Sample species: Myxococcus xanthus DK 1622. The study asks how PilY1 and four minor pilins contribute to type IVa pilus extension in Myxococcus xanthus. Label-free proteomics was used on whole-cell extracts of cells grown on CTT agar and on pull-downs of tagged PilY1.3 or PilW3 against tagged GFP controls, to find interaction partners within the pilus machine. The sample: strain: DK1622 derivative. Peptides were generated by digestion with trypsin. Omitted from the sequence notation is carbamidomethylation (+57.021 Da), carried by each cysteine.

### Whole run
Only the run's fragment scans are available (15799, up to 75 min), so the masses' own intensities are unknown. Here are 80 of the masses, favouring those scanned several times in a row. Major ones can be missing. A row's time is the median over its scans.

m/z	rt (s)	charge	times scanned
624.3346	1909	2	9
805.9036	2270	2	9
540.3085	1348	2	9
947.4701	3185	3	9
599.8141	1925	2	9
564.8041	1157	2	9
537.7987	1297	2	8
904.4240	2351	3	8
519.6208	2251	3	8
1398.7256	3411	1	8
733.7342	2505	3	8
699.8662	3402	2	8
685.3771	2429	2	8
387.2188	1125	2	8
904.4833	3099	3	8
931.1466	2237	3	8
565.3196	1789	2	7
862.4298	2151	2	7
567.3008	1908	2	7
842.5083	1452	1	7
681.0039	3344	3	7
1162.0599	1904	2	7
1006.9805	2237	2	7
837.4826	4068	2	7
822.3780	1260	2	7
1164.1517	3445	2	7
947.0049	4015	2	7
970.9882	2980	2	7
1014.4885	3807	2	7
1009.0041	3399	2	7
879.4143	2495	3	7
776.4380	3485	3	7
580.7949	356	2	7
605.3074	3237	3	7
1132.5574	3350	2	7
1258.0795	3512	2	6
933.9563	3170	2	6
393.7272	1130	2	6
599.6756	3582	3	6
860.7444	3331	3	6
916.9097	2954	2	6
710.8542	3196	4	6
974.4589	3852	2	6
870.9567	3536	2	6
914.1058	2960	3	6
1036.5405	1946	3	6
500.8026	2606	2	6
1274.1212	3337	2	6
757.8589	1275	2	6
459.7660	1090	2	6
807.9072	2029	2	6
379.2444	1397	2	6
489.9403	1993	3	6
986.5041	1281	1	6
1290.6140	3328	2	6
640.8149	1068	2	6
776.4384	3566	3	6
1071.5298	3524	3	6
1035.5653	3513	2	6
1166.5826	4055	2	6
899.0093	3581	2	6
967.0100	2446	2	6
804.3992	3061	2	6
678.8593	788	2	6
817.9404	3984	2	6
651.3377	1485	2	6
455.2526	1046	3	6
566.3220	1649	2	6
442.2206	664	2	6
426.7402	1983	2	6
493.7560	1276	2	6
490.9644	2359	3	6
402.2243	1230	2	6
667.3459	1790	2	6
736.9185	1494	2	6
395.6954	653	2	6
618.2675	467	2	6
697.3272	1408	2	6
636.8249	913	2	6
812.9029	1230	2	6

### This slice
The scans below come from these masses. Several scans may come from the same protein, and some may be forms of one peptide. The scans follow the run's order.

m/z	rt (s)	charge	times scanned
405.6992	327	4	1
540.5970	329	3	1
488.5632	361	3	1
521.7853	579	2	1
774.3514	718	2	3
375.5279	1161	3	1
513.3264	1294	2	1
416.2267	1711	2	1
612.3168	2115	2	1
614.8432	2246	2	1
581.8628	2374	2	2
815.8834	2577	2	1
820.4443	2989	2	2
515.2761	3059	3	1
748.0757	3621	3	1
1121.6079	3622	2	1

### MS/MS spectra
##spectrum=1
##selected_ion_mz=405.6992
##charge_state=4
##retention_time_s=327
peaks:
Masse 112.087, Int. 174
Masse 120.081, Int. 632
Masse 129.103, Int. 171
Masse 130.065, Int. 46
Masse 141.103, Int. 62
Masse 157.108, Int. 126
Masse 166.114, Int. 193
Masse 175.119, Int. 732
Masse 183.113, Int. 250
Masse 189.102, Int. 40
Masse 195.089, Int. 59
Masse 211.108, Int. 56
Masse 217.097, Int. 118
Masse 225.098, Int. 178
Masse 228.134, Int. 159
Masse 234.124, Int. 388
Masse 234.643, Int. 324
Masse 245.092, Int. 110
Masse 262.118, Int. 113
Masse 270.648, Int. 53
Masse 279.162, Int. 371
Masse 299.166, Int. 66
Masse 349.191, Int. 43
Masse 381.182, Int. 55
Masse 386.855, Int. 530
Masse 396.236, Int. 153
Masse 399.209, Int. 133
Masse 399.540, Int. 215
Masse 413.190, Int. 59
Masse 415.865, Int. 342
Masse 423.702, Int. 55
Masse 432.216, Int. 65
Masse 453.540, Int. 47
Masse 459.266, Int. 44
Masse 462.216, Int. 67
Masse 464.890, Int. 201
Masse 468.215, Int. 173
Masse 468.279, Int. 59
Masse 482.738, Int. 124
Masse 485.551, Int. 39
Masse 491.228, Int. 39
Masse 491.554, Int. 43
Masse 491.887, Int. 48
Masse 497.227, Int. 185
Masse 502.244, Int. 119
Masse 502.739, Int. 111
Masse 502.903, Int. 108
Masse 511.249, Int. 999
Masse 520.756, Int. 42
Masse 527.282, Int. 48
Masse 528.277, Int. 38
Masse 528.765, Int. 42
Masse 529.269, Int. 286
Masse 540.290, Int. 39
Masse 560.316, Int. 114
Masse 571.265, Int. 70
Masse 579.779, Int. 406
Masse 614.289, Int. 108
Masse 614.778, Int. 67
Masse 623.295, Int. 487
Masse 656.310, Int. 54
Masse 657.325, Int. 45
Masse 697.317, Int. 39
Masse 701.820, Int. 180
Possible identities:
#1 LNFSHGTHEEHRR (confidence 99%)
Source protein: Pyruvate kinase (pyk, Q1D6L5)
Ions assigned:
511.25,y8^2
175.12,y1
120.08,immonium F
386.86,y9^3
623.30,y10^2
579.78,y9^2
234.12,internal NF-CO
415.87,y10^3
234.64,y3^2
464.89,y11^3
166.11,y2^2
225.10,internal SH
112.09,immonium R-NH3
228.13,b2
157.11,y1-H2O
482.74,y7^2
502.24,y8-H2O^2
262.12,internal NF
502.74,y8-NH3^2
614.29,y10-H2O^2
502.90,y12^3
571.27,y9-NH3^2
614.78,y10-NH3^2
299.17,y4^2
432.22,y6^2
195.09,internal HG
468.28,y3
211.11,b2-NH3
423.70,y6-NH3^2
656.31,b6

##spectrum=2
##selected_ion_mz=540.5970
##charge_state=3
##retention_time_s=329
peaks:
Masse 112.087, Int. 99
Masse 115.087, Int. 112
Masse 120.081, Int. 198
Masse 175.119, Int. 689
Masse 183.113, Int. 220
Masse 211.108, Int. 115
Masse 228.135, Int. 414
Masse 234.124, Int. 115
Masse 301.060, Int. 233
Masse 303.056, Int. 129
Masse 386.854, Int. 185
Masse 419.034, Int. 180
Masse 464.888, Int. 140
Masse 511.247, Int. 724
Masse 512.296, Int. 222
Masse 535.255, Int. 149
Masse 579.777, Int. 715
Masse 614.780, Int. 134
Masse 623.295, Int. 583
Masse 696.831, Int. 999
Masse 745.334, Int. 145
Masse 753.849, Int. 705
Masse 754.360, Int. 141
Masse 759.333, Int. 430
The same neutral mass as scan 1, at another charge and at about the same time. Recurring here: that scan's b2, y1, y8^2, y9^2, y10^2 and y11^3.
Possible identities:
#1 LNFSHGTHEEHRR (confidence 99%)
Source protein: Pyruvate kinase (pyk, Q1D6L5)
Ions assigned:
696.83,y11^2
511.25,y8^2
579.78,y9^2
753.85,y12^2
175.12,y1
623.30,y10^2
228.14,b2
120.08,immonium F
745.33,y12-NH3^2
464.89,y11^3
614.78,y10-NH3^2
211.11,b2-NH3
112.09,immonium R-NH3

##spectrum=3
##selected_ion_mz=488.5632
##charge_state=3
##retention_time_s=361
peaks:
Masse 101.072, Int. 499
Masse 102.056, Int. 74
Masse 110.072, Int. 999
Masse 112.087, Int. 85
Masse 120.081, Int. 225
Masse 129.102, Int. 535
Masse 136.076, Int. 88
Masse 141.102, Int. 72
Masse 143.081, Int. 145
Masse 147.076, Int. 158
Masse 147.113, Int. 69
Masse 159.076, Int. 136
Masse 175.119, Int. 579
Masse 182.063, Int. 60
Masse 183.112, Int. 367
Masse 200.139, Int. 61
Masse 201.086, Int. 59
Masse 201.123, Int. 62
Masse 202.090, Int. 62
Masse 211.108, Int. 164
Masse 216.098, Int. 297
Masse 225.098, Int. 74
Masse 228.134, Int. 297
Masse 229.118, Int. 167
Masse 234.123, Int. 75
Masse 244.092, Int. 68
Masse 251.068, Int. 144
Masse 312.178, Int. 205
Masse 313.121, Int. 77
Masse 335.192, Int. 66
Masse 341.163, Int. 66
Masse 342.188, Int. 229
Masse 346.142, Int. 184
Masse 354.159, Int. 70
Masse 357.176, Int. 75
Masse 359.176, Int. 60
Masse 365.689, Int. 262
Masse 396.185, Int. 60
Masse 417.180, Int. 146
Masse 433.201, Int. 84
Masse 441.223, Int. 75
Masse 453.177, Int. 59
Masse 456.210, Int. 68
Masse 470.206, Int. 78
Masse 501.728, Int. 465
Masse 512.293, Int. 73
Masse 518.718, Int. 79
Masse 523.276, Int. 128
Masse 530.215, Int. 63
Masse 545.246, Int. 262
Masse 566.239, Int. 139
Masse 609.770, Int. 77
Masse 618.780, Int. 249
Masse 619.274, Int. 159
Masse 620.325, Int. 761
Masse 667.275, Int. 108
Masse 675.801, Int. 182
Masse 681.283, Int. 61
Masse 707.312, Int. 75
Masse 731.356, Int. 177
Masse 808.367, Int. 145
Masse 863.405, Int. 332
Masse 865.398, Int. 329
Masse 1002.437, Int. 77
Against scan 1, this peptide measures about 156.10 Da lighter. Shared peaks include scan 1's b2 and y1. Moved by the same mass, divided by the ion's charge: that scan's y3 to 312.18 (y2 here), y6^2 to 354.16 (y5^2 here), y8^2 to 433.20 (y7^2 here), y9^2 to 501.73 (y8^2 here), y10^2 to 545.25 (y9^2 here).
Possible identities:
#1 LNFSHGTHEEHR (confidence 99%)
Source protein: Pyruvate kinase (pyk, Q1D6L5)
Ions assigned:
110.07,immonium H
175.12,y1
501.73,y8^2
865.40,y7
228.13,b2
545.25,y9^2
618.78,y10^2
120.08,immonium F
312.18,y2
675.80,y11^2
211.11,b2-NH3
808.37,y6
159.08,internal GT
667.28,y11-NH3^2
112.09,immonium R-NH3
433.20,y7^2
1002.44,y8
609.77,y10-H2O^2
707.31,y5
441.22,y3
225.10,internal SH
102.06,immonium E
354.16,y5^2
200.14,a2

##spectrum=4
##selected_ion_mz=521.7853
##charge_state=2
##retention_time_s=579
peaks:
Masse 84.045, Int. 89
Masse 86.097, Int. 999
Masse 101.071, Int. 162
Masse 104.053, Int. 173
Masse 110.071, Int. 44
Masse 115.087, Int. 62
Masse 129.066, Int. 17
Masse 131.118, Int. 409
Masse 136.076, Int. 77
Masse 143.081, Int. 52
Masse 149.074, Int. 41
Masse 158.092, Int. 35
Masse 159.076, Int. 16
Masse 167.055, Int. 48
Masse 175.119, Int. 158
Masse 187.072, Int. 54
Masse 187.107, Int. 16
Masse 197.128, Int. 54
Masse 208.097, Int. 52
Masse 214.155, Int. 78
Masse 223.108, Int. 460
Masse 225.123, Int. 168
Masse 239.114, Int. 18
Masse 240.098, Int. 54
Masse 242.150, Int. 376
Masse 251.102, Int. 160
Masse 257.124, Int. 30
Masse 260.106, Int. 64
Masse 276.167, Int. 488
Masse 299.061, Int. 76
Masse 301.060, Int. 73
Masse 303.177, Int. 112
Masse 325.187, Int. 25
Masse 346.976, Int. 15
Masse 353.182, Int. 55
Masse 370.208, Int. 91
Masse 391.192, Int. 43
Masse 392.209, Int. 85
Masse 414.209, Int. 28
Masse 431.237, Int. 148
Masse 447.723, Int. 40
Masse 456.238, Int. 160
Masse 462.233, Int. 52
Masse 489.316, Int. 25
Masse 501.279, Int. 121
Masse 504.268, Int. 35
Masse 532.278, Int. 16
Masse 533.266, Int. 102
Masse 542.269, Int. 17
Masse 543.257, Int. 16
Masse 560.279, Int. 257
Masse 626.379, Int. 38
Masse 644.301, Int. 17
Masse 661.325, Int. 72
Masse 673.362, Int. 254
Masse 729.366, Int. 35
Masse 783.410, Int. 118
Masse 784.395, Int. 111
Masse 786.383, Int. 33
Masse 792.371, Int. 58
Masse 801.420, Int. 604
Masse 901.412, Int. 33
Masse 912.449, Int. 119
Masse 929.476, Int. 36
Possible identities:
#1 LQQIEQGAR (confidence 99%)
Source protein: Lipoprotein (MXAN_2837, Q1D8H5)
Ions assigned:
86.10,immonium L/I
801.42,y7
242.15,b2
560.28,y5
673.36,y6
225.12,b2-NH3
101.07,immonium Q
456.24,y8-H2O^2
175.12,y1
431.24,y4
912.45,y8-NH3
783.41,y7-H2O
303.18,y3
784.40,y7-NH3
370.21,b3
84.05,immonium E-H2O
392.21,y7-H2O^2
214.16,a2
353.18,b3-NH3
929.48,y8
158.09,y1-NH3
257.12,internal QQ
414.21,y4-NH3
129.07,internal GA
542.27,y5-H2O
543.26,y5-NH3

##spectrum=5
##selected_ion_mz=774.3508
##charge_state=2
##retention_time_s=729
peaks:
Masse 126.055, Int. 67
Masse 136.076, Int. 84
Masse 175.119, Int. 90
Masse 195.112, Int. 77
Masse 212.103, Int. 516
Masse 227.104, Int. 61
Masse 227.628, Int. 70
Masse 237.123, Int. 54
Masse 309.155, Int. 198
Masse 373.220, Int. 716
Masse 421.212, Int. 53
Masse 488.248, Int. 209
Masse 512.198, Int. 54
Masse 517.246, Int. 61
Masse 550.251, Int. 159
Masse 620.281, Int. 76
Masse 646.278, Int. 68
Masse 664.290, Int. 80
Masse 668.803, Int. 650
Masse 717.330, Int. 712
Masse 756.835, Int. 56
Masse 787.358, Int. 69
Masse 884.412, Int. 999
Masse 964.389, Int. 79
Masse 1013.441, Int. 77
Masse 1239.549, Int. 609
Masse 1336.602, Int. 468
Possible identities:
#1 GGPPPEEPPSDDPTR (confidence 99%)
Source protein: AsmA family protein (MXAN_0182, Q1DFV8)
Ions assigned:
884.41,y8
373.22,y3
717.33,y13^2
668.80,y12^2
1239.55,y11
212.10,b3
1336.60,y12
488.25,y4
309.16,b4
550.25,internal PPPEE
175.12,y1
664.29,b7
195.11,internal PP
620.28,y11^2
787.36,y7
646.28,b7-H2O
227.10,internal PE
517.25,b6-H2O
512.20,internal PPSDD
421.21,internal PPPE

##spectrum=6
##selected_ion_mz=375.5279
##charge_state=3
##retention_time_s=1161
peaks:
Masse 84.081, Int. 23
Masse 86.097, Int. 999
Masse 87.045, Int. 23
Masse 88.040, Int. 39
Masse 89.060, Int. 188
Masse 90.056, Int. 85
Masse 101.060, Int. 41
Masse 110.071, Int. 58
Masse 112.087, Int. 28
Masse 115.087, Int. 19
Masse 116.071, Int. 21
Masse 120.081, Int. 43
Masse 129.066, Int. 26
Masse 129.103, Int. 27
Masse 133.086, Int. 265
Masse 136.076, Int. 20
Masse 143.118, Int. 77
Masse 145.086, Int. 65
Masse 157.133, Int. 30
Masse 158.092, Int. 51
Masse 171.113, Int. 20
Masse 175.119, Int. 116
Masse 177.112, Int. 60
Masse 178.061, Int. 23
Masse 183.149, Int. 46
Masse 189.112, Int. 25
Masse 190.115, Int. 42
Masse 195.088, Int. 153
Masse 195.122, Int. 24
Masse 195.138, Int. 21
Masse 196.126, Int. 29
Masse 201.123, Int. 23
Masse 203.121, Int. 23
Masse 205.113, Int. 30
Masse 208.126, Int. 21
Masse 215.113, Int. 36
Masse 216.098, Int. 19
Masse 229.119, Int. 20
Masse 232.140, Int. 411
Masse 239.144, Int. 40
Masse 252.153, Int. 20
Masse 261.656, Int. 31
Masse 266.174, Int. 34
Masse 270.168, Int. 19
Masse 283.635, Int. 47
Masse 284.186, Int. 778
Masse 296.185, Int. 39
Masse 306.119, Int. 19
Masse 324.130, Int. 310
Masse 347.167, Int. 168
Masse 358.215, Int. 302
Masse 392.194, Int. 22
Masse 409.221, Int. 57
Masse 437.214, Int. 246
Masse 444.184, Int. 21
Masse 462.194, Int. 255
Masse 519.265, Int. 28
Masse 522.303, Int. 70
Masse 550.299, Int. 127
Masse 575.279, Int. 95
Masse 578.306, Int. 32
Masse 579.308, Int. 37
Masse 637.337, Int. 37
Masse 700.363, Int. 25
Possible identities:
#1 GHEILLDDGR (confidence 99%)
Source protein: Pyruvate kinase (pyk, Q1D6L5)
Ions assigned:
86.10,immonium L/I
232.14,y2
324.13,b3
462.19,y4
437.21,b4
347.17,y3
195.09,b2
550.30,b5
175.12,y1
575.28,y5
522.30,a5
110.07,immonium H
409.22,a4
158.09,y1-NH3
88.04,immonium D
215.11,y2-NH3
112.09,immonium R-NH3
201.12,internal LD-CO
444.18,y4-H2O
229.12,internal LD
306.12,b3-H2O

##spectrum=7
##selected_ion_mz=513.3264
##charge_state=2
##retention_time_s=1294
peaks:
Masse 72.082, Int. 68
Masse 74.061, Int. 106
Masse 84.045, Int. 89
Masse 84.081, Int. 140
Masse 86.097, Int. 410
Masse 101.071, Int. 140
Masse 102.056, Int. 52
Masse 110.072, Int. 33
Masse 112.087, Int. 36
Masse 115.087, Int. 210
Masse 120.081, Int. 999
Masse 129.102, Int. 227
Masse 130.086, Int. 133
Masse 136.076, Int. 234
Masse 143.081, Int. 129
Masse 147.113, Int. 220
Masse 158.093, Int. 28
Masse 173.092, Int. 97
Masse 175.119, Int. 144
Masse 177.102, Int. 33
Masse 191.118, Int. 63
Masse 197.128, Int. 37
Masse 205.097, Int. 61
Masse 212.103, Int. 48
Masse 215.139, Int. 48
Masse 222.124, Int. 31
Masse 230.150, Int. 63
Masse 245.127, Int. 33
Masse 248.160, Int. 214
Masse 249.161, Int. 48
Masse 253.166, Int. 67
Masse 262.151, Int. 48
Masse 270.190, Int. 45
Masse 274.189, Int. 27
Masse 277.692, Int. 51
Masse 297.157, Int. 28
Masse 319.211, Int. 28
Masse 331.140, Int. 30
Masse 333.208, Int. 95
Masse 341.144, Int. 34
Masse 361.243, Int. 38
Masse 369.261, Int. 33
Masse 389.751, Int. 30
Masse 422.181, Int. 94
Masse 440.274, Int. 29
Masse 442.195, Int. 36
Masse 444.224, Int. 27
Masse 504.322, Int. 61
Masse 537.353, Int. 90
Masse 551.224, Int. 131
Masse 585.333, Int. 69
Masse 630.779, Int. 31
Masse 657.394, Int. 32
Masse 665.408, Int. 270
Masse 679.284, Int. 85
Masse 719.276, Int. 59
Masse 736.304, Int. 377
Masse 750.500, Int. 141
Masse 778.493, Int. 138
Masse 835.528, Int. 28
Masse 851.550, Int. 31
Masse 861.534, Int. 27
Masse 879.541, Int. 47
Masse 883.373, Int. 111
Possible identities:
#1 LRVPAQLTK (confidence 99%)
Source protein: AsmA family protein (MXAN_0182, Q1DFV8)
Ions assigned:
86.10,immonium L/I
665.41,b6
129.10,y1-H2O
147.11,y1
248.16,y2
750.50,a7
101.07,immonium Q
84.08,immonium K-NH3
778.49,b7
130.09,y1-NH3
74.06,immonium T
333.21,b6^2
537.35,b5
84.05,immonium Q-NH3
72.08,immonium V
253.17,b2-NH3
230.15,y2-H2O
504.32,precursor-H2O^2
879.54,b8
270.19,b2
361.24,y3
112.09,immonium R-NH3
369.26,b3
657.39,y6
851.55,a8
389.75,b7^2
440.27,b8^2
297.16,internal PAQ
861.53,b8-H2O

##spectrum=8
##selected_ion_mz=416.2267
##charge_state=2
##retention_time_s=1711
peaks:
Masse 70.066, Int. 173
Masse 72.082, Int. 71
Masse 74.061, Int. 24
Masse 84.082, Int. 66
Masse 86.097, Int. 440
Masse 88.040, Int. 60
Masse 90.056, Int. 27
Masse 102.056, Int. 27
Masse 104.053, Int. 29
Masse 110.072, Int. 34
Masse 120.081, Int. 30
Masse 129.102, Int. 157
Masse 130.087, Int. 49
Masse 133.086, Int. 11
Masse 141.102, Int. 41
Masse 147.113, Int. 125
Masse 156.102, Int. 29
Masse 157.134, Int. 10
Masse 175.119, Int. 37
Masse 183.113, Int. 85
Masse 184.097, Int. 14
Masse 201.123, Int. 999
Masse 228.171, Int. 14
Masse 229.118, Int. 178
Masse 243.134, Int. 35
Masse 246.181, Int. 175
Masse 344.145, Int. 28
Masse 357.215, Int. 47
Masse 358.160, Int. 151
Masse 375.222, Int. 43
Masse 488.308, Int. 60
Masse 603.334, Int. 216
Possible identities:
#1 DLDIEVK (confidence 99%)
Source protein: AsmA family protein (MXAN_0182, Q1DFV8)
Ions assigned:
201.12,a2
86.10,immonium L/I
603.33,y5
229.12,b2
246.18,y2
129.10,y1-H2O
358.16,internal DIE
147.11,y1
72.08,immonium V
84.08,immonium K-NH3
88.04,a1
488.31,y4
130.09,y1-NH3
357.22,y3-H2O
375.22,y3
243.13,internal IE
344.15,b3
102.06,immonium E
228.17,y2-H2O

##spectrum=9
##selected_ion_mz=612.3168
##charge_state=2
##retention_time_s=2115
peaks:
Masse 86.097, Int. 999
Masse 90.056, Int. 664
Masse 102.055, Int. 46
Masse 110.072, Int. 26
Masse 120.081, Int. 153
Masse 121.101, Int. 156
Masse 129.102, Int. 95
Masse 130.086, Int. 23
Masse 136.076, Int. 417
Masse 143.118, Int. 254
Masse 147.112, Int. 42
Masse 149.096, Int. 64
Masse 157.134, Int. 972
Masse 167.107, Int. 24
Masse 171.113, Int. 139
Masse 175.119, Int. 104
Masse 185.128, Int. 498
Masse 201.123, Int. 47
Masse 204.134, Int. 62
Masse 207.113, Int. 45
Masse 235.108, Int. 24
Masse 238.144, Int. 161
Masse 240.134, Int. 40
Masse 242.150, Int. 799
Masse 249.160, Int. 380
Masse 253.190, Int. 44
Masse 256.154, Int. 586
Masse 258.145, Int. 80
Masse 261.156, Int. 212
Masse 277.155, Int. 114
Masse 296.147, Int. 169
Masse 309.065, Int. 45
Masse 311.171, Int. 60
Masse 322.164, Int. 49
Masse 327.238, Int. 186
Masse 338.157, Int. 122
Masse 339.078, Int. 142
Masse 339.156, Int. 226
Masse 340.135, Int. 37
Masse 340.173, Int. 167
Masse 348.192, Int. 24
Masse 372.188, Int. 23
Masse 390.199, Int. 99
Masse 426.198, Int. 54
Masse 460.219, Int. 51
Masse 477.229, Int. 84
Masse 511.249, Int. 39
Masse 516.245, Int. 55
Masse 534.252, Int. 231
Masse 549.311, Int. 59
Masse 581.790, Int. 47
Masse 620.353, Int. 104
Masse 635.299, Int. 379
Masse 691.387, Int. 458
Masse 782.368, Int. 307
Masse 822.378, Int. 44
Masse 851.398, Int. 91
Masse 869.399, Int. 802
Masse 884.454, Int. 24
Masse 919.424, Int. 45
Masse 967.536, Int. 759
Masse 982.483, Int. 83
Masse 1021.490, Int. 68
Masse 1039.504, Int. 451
Possible identities:
#1 ALGLSFTGSEGGK (confidence 99%)
Source protein: AsmA family protein (MXAN_0182, Q1DFV8)
Ions assigned:
86.10,immonium L/I
157.13,a2
869.40,y9
242.15,b3
185.13,b2
1039.50,y11
635.30,y7
782.37,y8
143.12,internal LG-CO
534.25,y6
261.16,y3
120.08,immonium F
171.11,internal LG
390.20,y4
129.10,y1-H2O
477.23,y5
982.48,y10
258.15,internal GLS
1021.49,y11-H2O
204.13,y2
516.25,y6-H2O
426.20,y9-H2O^2
201.12,internal LS
102.06,immonium E
207.11,internal SF-CO
147.11,y1
240.13,internal GLS-H2O
511.25,y11-H2O^2
348.19,internal LSF
235.11,internal SF
130.09,y1-NH3
372.19,y4-H2O

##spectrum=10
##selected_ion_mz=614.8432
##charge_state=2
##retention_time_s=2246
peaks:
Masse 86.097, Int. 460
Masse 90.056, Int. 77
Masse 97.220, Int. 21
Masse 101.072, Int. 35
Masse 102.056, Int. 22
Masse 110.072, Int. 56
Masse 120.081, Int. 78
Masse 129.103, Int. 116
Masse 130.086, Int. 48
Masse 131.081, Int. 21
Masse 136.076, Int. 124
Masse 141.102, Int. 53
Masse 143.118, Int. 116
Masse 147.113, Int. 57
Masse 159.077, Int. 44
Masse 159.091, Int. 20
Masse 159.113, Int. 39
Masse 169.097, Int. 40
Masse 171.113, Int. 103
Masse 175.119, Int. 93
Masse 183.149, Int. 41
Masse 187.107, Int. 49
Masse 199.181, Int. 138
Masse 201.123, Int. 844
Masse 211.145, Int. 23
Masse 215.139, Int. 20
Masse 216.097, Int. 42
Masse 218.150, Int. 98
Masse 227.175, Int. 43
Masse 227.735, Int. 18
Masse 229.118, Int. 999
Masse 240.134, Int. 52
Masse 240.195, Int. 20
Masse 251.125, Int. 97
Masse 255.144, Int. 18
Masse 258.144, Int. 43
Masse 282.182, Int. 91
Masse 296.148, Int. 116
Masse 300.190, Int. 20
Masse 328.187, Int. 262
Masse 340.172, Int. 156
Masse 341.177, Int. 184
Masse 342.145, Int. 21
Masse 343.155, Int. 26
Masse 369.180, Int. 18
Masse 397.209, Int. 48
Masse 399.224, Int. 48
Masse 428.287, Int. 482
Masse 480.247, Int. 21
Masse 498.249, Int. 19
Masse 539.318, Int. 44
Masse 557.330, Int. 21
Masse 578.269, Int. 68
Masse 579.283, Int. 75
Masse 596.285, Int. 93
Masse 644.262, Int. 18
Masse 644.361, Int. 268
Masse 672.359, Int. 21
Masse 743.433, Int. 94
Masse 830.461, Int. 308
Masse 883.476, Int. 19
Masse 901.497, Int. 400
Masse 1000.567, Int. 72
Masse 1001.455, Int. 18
Possible identities:
#1 DLVASVSEPLAK (confidence 99%)
Source protein: AsmA family protein (MXAN_0182, Q1DFV8)
Ions assigned:
229.12,b2
201.12,a2
428.29,y4
86.10,immonium L/I
901.50,y9
830.46,y8
644.36,y6
328.19,b3
143.12,internal VA-CO
129.10,y1-H2O
171.11,internal VA
218.15,y2
743.43,y7
282.18,internal PLA
1000.57,y10
147.11,y1
240.13,internal VAS-H2O
187.11,internal SV
130.09,y1-NH3
399.22,b4
539.32,y5-H2O
159.08,internal AS
258.14,internal VAS
183.15,internal PL-CO
169.10,internal SV-H2O
159.11,internal SV-CO
211.15,internal PL
102.06,immonium E
672.36,b7
131.08,internal AS-CO
557.33,y5
300.19,a3

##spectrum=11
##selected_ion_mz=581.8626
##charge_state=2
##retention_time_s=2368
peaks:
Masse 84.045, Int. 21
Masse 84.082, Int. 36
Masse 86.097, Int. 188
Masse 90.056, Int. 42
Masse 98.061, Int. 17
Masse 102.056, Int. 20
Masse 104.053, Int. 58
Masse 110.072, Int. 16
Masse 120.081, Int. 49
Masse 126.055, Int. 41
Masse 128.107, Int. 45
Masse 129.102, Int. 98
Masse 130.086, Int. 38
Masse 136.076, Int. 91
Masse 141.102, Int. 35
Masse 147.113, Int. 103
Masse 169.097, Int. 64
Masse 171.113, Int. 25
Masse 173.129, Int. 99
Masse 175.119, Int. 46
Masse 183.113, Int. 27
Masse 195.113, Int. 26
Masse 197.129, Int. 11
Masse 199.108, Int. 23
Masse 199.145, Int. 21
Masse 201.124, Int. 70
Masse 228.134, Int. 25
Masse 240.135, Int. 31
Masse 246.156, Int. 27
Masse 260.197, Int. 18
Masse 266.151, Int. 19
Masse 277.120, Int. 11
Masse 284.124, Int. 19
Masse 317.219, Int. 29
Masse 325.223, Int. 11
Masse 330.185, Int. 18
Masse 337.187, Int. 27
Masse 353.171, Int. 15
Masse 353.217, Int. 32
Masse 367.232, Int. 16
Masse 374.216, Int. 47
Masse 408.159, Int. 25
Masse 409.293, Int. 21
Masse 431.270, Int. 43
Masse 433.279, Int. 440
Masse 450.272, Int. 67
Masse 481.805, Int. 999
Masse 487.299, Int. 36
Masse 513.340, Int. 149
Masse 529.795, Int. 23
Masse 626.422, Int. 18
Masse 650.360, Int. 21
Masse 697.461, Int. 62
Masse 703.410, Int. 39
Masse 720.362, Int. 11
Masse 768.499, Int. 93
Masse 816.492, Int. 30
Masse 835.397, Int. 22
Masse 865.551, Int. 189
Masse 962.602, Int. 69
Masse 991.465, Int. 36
Possible identities:
#1 VTPPAAIPVGLK (confidence 99%)
Source protein: AsmA family protein (MXAN_0182, Q1DFV8)
Ions assigned:
481.81,y10^2
433.28,y9^2
865.55,y9
86.10,immonium L/I
513.34,y5
147.11,y1
173.13,a2
129.10,y1-H2O
768.50,y8
201.12,b2
962.60,y10
450.27,internal PPAAI
169.10,internal PA
697.46,y7
130.09,y1-NH3
84.08,immonium K-NH3
141.10,internal PA-CO
353.22,internal PAAI
240.14,internal PAA
317.22,y3
337.19,internal PPAA
183.11,b2-H2O
195.11,internal PP
171.11,internal GL
199.11,internal TP
266.15,internal PPA
626.42,y6
260.20,y2
367.23,internal IPVG
197.13,internal PV

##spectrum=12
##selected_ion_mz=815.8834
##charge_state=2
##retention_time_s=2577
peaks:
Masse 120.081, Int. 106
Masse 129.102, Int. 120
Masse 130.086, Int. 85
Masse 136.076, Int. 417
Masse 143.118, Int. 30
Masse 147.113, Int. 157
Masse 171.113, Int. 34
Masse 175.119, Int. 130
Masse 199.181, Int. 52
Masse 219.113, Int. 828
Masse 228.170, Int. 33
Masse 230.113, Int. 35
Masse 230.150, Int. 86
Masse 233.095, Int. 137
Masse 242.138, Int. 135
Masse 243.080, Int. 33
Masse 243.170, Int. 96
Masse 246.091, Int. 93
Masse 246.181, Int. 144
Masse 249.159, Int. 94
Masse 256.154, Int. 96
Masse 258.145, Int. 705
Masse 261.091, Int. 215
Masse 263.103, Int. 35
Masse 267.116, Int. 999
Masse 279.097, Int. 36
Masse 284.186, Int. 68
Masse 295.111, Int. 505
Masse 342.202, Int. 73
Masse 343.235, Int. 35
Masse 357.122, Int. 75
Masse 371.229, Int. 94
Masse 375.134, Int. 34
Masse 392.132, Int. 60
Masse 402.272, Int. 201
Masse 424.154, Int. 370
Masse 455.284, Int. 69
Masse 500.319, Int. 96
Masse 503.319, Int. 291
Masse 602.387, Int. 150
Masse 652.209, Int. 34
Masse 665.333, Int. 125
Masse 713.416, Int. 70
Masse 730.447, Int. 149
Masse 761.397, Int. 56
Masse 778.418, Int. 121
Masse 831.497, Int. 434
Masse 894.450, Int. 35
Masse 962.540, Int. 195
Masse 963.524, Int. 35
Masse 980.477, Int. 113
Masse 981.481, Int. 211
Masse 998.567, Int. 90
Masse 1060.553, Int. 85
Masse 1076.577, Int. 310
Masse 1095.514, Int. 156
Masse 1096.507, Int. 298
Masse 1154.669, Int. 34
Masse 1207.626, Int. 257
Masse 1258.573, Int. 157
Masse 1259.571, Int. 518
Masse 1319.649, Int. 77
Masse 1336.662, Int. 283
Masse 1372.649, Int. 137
Possible identities:
#1 YMEMNMTQVTGVVK (confidence 99%)
Source protein: AsmA family protein (MXAN_0182, Q1DFV8)
Ions assigned:
267.12,a2
295.11,b2
831.50,y8
136.08,immonium Y
424.15,b3
1076.58,y10
503.32,y5
1336.66,y12
1207.63,y11
261.09,internal ME
402.27,y4
962.54,y9
147.11,y1
602.39,y6
730.45,y7
246.18,y2
233.10,internal MT
129.10,y1-H2O
246.09,internal MN
130.09,y1-NH3
357.12,internal EMN-H2O
713.42,y7-NH3
392.13,internal MEM
230.11,internal TQ
375.13,internal EMN
652.21,b5-NH3
243.08,internal ME-H2O
228.17,y2-H2O
Another precursor seems to contribute: SGIIYDSDISFNAAR (2+, m/z 814.90): y1 175.12, b3 258.15, b4 371.23, y6 665.33, y7 778.42, y9 980.48, y10 1095.51, y11 1258.57

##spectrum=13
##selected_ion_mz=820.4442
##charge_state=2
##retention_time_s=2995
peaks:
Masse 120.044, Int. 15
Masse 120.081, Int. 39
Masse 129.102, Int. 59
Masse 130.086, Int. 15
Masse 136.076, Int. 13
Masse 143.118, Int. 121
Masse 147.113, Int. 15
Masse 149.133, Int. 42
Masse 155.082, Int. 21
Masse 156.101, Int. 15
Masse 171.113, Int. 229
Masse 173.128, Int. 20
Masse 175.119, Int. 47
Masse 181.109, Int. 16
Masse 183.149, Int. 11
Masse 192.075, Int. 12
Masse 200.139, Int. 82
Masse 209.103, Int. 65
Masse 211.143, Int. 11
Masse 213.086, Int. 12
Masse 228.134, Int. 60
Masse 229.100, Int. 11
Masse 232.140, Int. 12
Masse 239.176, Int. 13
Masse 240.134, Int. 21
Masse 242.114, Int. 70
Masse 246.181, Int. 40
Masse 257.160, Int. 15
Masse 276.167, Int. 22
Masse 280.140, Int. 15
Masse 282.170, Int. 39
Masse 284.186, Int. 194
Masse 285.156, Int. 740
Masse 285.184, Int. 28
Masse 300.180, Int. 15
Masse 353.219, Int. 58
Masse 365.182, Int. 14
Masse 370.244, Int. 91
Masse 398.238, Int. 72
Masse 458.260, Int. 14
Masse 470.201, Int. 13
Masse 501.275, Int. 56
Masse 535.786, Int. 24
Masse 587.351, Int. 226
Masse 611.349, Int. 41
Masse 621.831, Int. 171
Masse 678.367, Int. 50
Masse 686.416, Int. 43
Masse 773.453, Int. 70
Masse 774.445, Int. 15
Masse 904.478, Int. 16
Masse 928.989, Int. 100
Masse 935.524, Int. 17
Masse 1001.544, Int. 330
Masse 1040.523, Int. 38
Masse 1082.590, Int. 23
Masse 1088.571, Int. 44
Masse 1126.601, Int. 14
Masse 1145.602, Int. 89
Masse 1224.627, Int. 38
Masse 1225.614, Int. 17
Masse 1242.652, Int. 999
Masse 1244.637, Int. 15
Possible identities:
#1 GLNLPGSPMSVPTITR (confidence 99%)
Source protein: Pyruvate kinase (pyk, Q1D6L5)
Ions assigned:
1242.65,y12
285.16,b3
1001.54,y9
171.11,b2
587.35,y5
621.83,y12^2
143.12,a2
370.24,a4
1145.60,y11
200.14,internal LN-CO
398.24,b4
242.11,internal PGS
773.45,y7
228.13,internal LN
501.28,y9^2
678.37,y13^2
175.12,y1
1088.57,y10
686.42,y6
1224.63,y12-H2O
535.79,y10-H2O^2
276.17,y2
155.08,internal PG
1225.61,y12-NH3
904.48,y8
257.16,a3
183.15,internal LP-CO
211.14,internal LP
229.10,internal PM

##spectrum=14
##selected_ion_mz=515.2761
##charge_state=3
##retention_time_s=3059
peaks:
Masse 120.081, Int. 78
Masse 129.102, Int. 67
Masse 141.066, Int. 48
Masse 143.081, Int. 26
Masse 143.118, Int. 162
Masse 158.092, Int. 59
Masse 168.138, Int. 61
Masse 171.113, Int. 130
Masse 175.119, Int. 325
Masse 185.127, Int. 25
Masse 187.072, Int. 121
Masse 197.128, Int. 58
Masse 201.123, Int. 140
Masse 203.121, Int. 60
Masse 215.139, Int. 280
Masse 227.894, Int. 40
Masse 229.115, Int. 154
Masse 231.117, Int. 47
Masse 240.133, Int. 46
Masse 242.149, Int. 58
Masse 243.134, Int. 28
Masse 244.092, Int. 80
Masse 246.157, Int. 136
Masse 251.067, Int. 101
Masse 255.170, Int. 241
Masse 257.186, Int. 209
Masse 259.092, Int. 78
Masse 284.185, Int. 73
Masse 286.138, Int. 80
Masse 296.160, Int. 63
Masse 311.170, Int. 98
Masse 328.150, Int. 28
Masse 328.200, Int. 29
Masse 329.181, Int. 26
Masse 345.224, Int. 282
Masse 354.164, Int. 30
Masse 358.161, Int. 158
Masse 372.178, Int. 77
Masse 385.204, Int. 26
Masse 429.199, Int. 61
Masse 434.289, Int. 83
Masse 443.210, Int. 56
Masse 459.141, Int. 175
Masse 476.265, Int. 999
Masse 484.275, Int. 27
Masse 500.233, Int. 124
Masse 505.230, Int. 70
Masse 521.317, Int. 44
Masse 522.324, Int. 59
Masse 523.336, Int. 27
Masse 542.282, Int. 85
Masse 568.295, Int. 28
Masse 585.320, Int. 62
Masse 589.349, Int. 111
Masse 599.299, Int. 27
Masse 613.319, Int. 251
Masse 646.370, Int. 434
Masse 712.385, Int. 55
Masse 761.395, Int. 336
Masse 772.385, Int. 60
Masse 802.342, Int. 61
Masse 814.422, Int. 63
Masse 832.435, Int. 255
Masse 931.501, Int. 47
Possible identities:
#1 VEEIAAVADGIMVAR (confidence 99%)
Source protein: Pyruvate kinase (pyk, Q1D6L5)
Ions assigned:
476.27,y4
646.37,y6
761.40,y7
175.12,y1
345.22,y3
215.14,internal EI-CO
832.44,y8
613.32,b6
143.12,internal AV-CO
358.16,b3
229.12,b2
201.12,a2
246.16,y2
171.11,internal AV
187.07,internal AD
589.35,y5
542.28,b5
244.09,internal ADG
286.14,internal VAD
259.09,internal EE
372.18,internal EEI
814.42,y8-H2O
585.32,y12-NH3^2
203.12,internal MV-CO
158.09,y1-NH3
242.15,internal AAV
712.39,b7
931.50,y9
231.12,internal MV
354.16,internal EEI-H2O
328.20,y3-NH3
243.13,internal EI
143.08,internal AA
185.13,internal IA

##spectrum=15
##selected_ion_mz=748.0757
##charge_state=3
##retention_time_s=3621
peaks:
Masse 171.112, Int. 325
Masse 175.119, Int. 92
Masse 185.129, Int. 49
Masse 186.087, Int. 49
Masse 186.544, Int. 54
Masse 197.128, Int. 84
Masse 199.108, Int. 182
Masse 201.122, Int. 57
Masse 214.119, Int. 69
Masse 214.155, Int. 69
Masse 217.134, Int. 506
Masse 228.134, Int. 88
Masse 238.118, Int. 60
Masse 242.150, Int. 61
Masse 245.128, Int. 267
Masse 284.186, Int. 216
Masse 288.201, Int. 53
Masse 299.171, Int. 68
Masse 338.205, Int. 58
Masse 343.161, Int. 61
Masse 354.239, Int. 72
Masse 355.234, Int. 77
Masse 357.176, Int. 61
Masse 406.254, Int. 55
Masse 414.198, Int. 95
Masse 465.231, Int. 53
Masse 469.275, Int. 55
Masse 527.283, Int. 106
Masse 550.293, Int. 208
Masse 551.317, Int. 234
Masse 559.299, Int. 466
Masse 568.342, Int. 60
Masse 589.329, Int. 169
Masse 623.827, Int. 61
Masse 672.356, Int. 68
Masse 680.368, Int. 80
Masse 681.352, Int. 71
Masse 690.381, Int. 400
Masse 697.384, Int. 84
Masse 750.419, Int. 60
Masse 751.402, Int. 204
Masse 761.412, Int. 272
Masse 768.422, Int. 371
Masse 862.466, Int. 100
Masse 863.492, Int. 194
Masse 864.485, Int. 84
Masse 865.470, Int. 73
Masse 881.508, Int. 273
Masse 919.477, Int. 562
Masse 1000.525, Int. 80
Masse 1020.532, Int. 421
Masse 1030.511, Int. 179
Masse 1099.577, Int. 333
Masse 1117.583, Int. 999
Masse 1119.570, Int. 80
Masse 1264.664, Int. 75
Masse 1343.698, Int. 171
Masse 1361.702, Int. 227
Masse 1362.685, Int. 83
Possible identities:
#1 QLINVEALPFPTGTATAETIR (confidence 99%)
Source protein: Oligopeptide transporter, OPT family (MXAN_2405, Q1D9P8)
Ions assigned:
1117.58,y11
919.48,y9
217.13,internal PF-CO
559.30,y11^2
1020.53,y10
690.38,y6
768.42,b7
1099.58,y11-H2O
171.11,internal PT-CO
881.51,b8
761.41,y7
245.13,internal PF
551.32,b5-NH3
1361.70,y13
550.29,y11-H2O^2
751.40,b7-NH3
863.49,b8-H2O
199.11,internal PT
1343.70,y13-H2O
589.33,y5
862.47,y8
414.20,internal NVEA
175.12,y1
228.13,internal IN
697.38,b6
864.49,b8-NH3
680.37,b6-NH3
355.23,b3
1264.66,y12
681.35,y13^2
214.12,internal NV
214.16,a2
672.36,y6-H2O
242.15,b2
343.16,internal NVE
623.83,y12-H2O^2
357.18,internal PTGT
568.34,b5
750.42,b7-H2O
338.21,b3-NH3
469.28,b4
288.20,y2
185.13,internal AL

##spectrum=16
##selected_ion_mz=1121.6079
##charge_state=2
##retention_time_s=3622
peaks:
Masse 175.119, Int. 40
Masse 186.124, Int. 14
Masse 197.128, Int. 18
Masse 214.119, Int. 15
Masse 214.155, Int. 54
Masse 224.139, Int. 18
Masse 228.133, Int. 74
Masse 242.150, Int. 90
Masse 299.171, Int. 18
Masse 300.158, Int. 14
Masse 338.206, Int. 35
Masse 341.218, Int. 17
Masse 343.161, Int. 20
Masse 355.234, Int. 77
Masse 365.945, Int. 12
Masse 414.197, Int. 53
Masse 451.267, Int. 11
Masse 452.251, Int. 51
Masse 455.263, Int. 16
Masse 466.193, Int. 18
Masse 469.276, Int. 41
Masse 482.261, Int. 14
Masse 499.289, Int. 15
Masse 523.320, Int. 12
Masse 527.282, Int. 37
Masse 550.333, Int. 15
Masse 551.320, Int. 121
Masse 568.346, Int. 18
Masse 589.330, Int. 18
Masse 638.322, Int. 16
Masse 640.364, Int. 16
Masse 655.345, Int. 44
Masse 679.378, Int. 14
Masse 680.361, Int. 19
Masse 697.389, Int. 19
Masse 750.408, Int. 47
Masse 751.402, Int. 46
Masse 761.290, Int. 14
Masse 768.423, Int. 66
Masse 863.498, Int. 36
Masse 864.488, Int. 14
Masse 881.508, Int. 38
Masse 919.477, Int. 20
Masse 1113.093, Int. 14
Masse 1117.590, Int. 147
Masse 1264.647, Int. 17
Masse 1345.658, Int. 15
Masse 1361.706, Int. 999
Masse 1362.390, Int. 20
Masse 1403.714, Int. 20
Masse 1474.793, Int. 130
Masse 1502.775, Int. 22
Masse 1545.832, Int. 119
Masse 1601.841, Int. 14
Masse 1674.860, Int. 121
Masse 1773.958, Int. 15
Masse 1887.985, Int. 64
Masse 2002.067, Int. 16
Same neutral mass as scan 15, in a different charge state and at about the same time. The peaks in common include that scan's b7, b8, y1, y5, y9, y11, y12 and y13.
Possible identities:
#1 QLINVEALPFPTGTATAETIR (confidence 99%)
Source protein: Oligopeptide transporter, OPT family (MXAN_2405, Q1D9P8)
Ions assigned:
1361.71,y13
1117.59,y11
1474.79,y14
551.32,b5-NH3
1674.86,y16
1545.83,y15
242.15,b2
355.23,b3
228.13,internal IN
768.42,b7
1887.99,y18
214.16,a2
414.20,internal NVEA
452.25,b4-NH3
750.41,b7-H2O
751.40,b7-NH3
469.28,b4
175.12,y1
881.51,b8
863.50,b8-H2O
338.21,b3-NH3
343.16,internal NVE
919.48,y9
680.36,b6-NH3
697.39,b6
568.35,b5
589.33,y5
224.14,b2-H2O
1264.65,y12
341.22,internal LIN
455.26,internal LPFP
1773.96,y17
214.12,internal NV
550.33,b5-H2O
864.49,b8-NH3
300.16,internal VEA
679.38,b6-H2O
186.12,internal NV-CO
1113.09,precursor-NH3^2
451.27,b4-H2O

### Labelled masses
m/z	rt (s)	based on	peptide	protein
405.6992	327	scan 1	LNFSHGTHEEHRR	pyk
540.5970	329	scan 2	LNFSHGTHEEHRR	pyk
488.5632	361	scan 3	LNFSHGTHEEHR	pyk
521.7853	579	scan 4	LQQIEQGAR	Lipoprotein (Q1D8H5)
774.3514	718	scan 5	GGPPPEEPPSDDPTR	AsmA family protein (Q1DFV8)
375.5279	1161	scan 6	GHEILLDDGR	pyk
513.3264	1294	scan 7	LRVPAQLTK	AsmA family protein (Q1DFV8)
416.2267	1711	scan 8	DLDIEVK	AsmA family protein (Q1DFV8)
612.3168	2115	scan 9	ALGLSFTGSEGGK	AsmA family protein (Q1DFV8)
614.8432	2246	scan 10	DLVASVSEPLAK	AsmA family protein (Q1DFV8)
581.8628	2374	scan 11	VTPPAAIPVGLK	AsmA family protein (Q1DFV8)
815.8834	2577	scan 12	YMEMNMTQVTGVVK	AsmA family protein (Q1DFV8)
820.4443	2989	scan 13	GLNLPGSPMSVPTITR	pyk
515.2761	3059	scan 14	VEEIAAVADGIMVAR	pyk
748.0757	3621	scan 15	QLINVEALPFPTGTATAETIR	Oligopeptide transporter, OPT family (Q1D9P8)
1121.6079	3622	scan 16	QLINVEALPFPTGTATAETIR	Oligopeptide transporter, OPT family (Q1D9P8)

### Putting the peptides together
- Scans 1, 2, 3, 6, 13 and 14: 5 peptides of Pyruvate kinase (pyk, Q1D6L5). These scans cover residues 33-45, 118-127, 155-170 and 225-239 of its 466 residues.
- Scans 5, 7, 8, 9, 10, 11 and 12: 7 peptides of AsmA family protein (MXAN_0182, Q1DFV8). These scans cover residues 196-202, 299-311, 420-428, 553-567, 584-597, 700-711 and 791-802 of its 900 residues.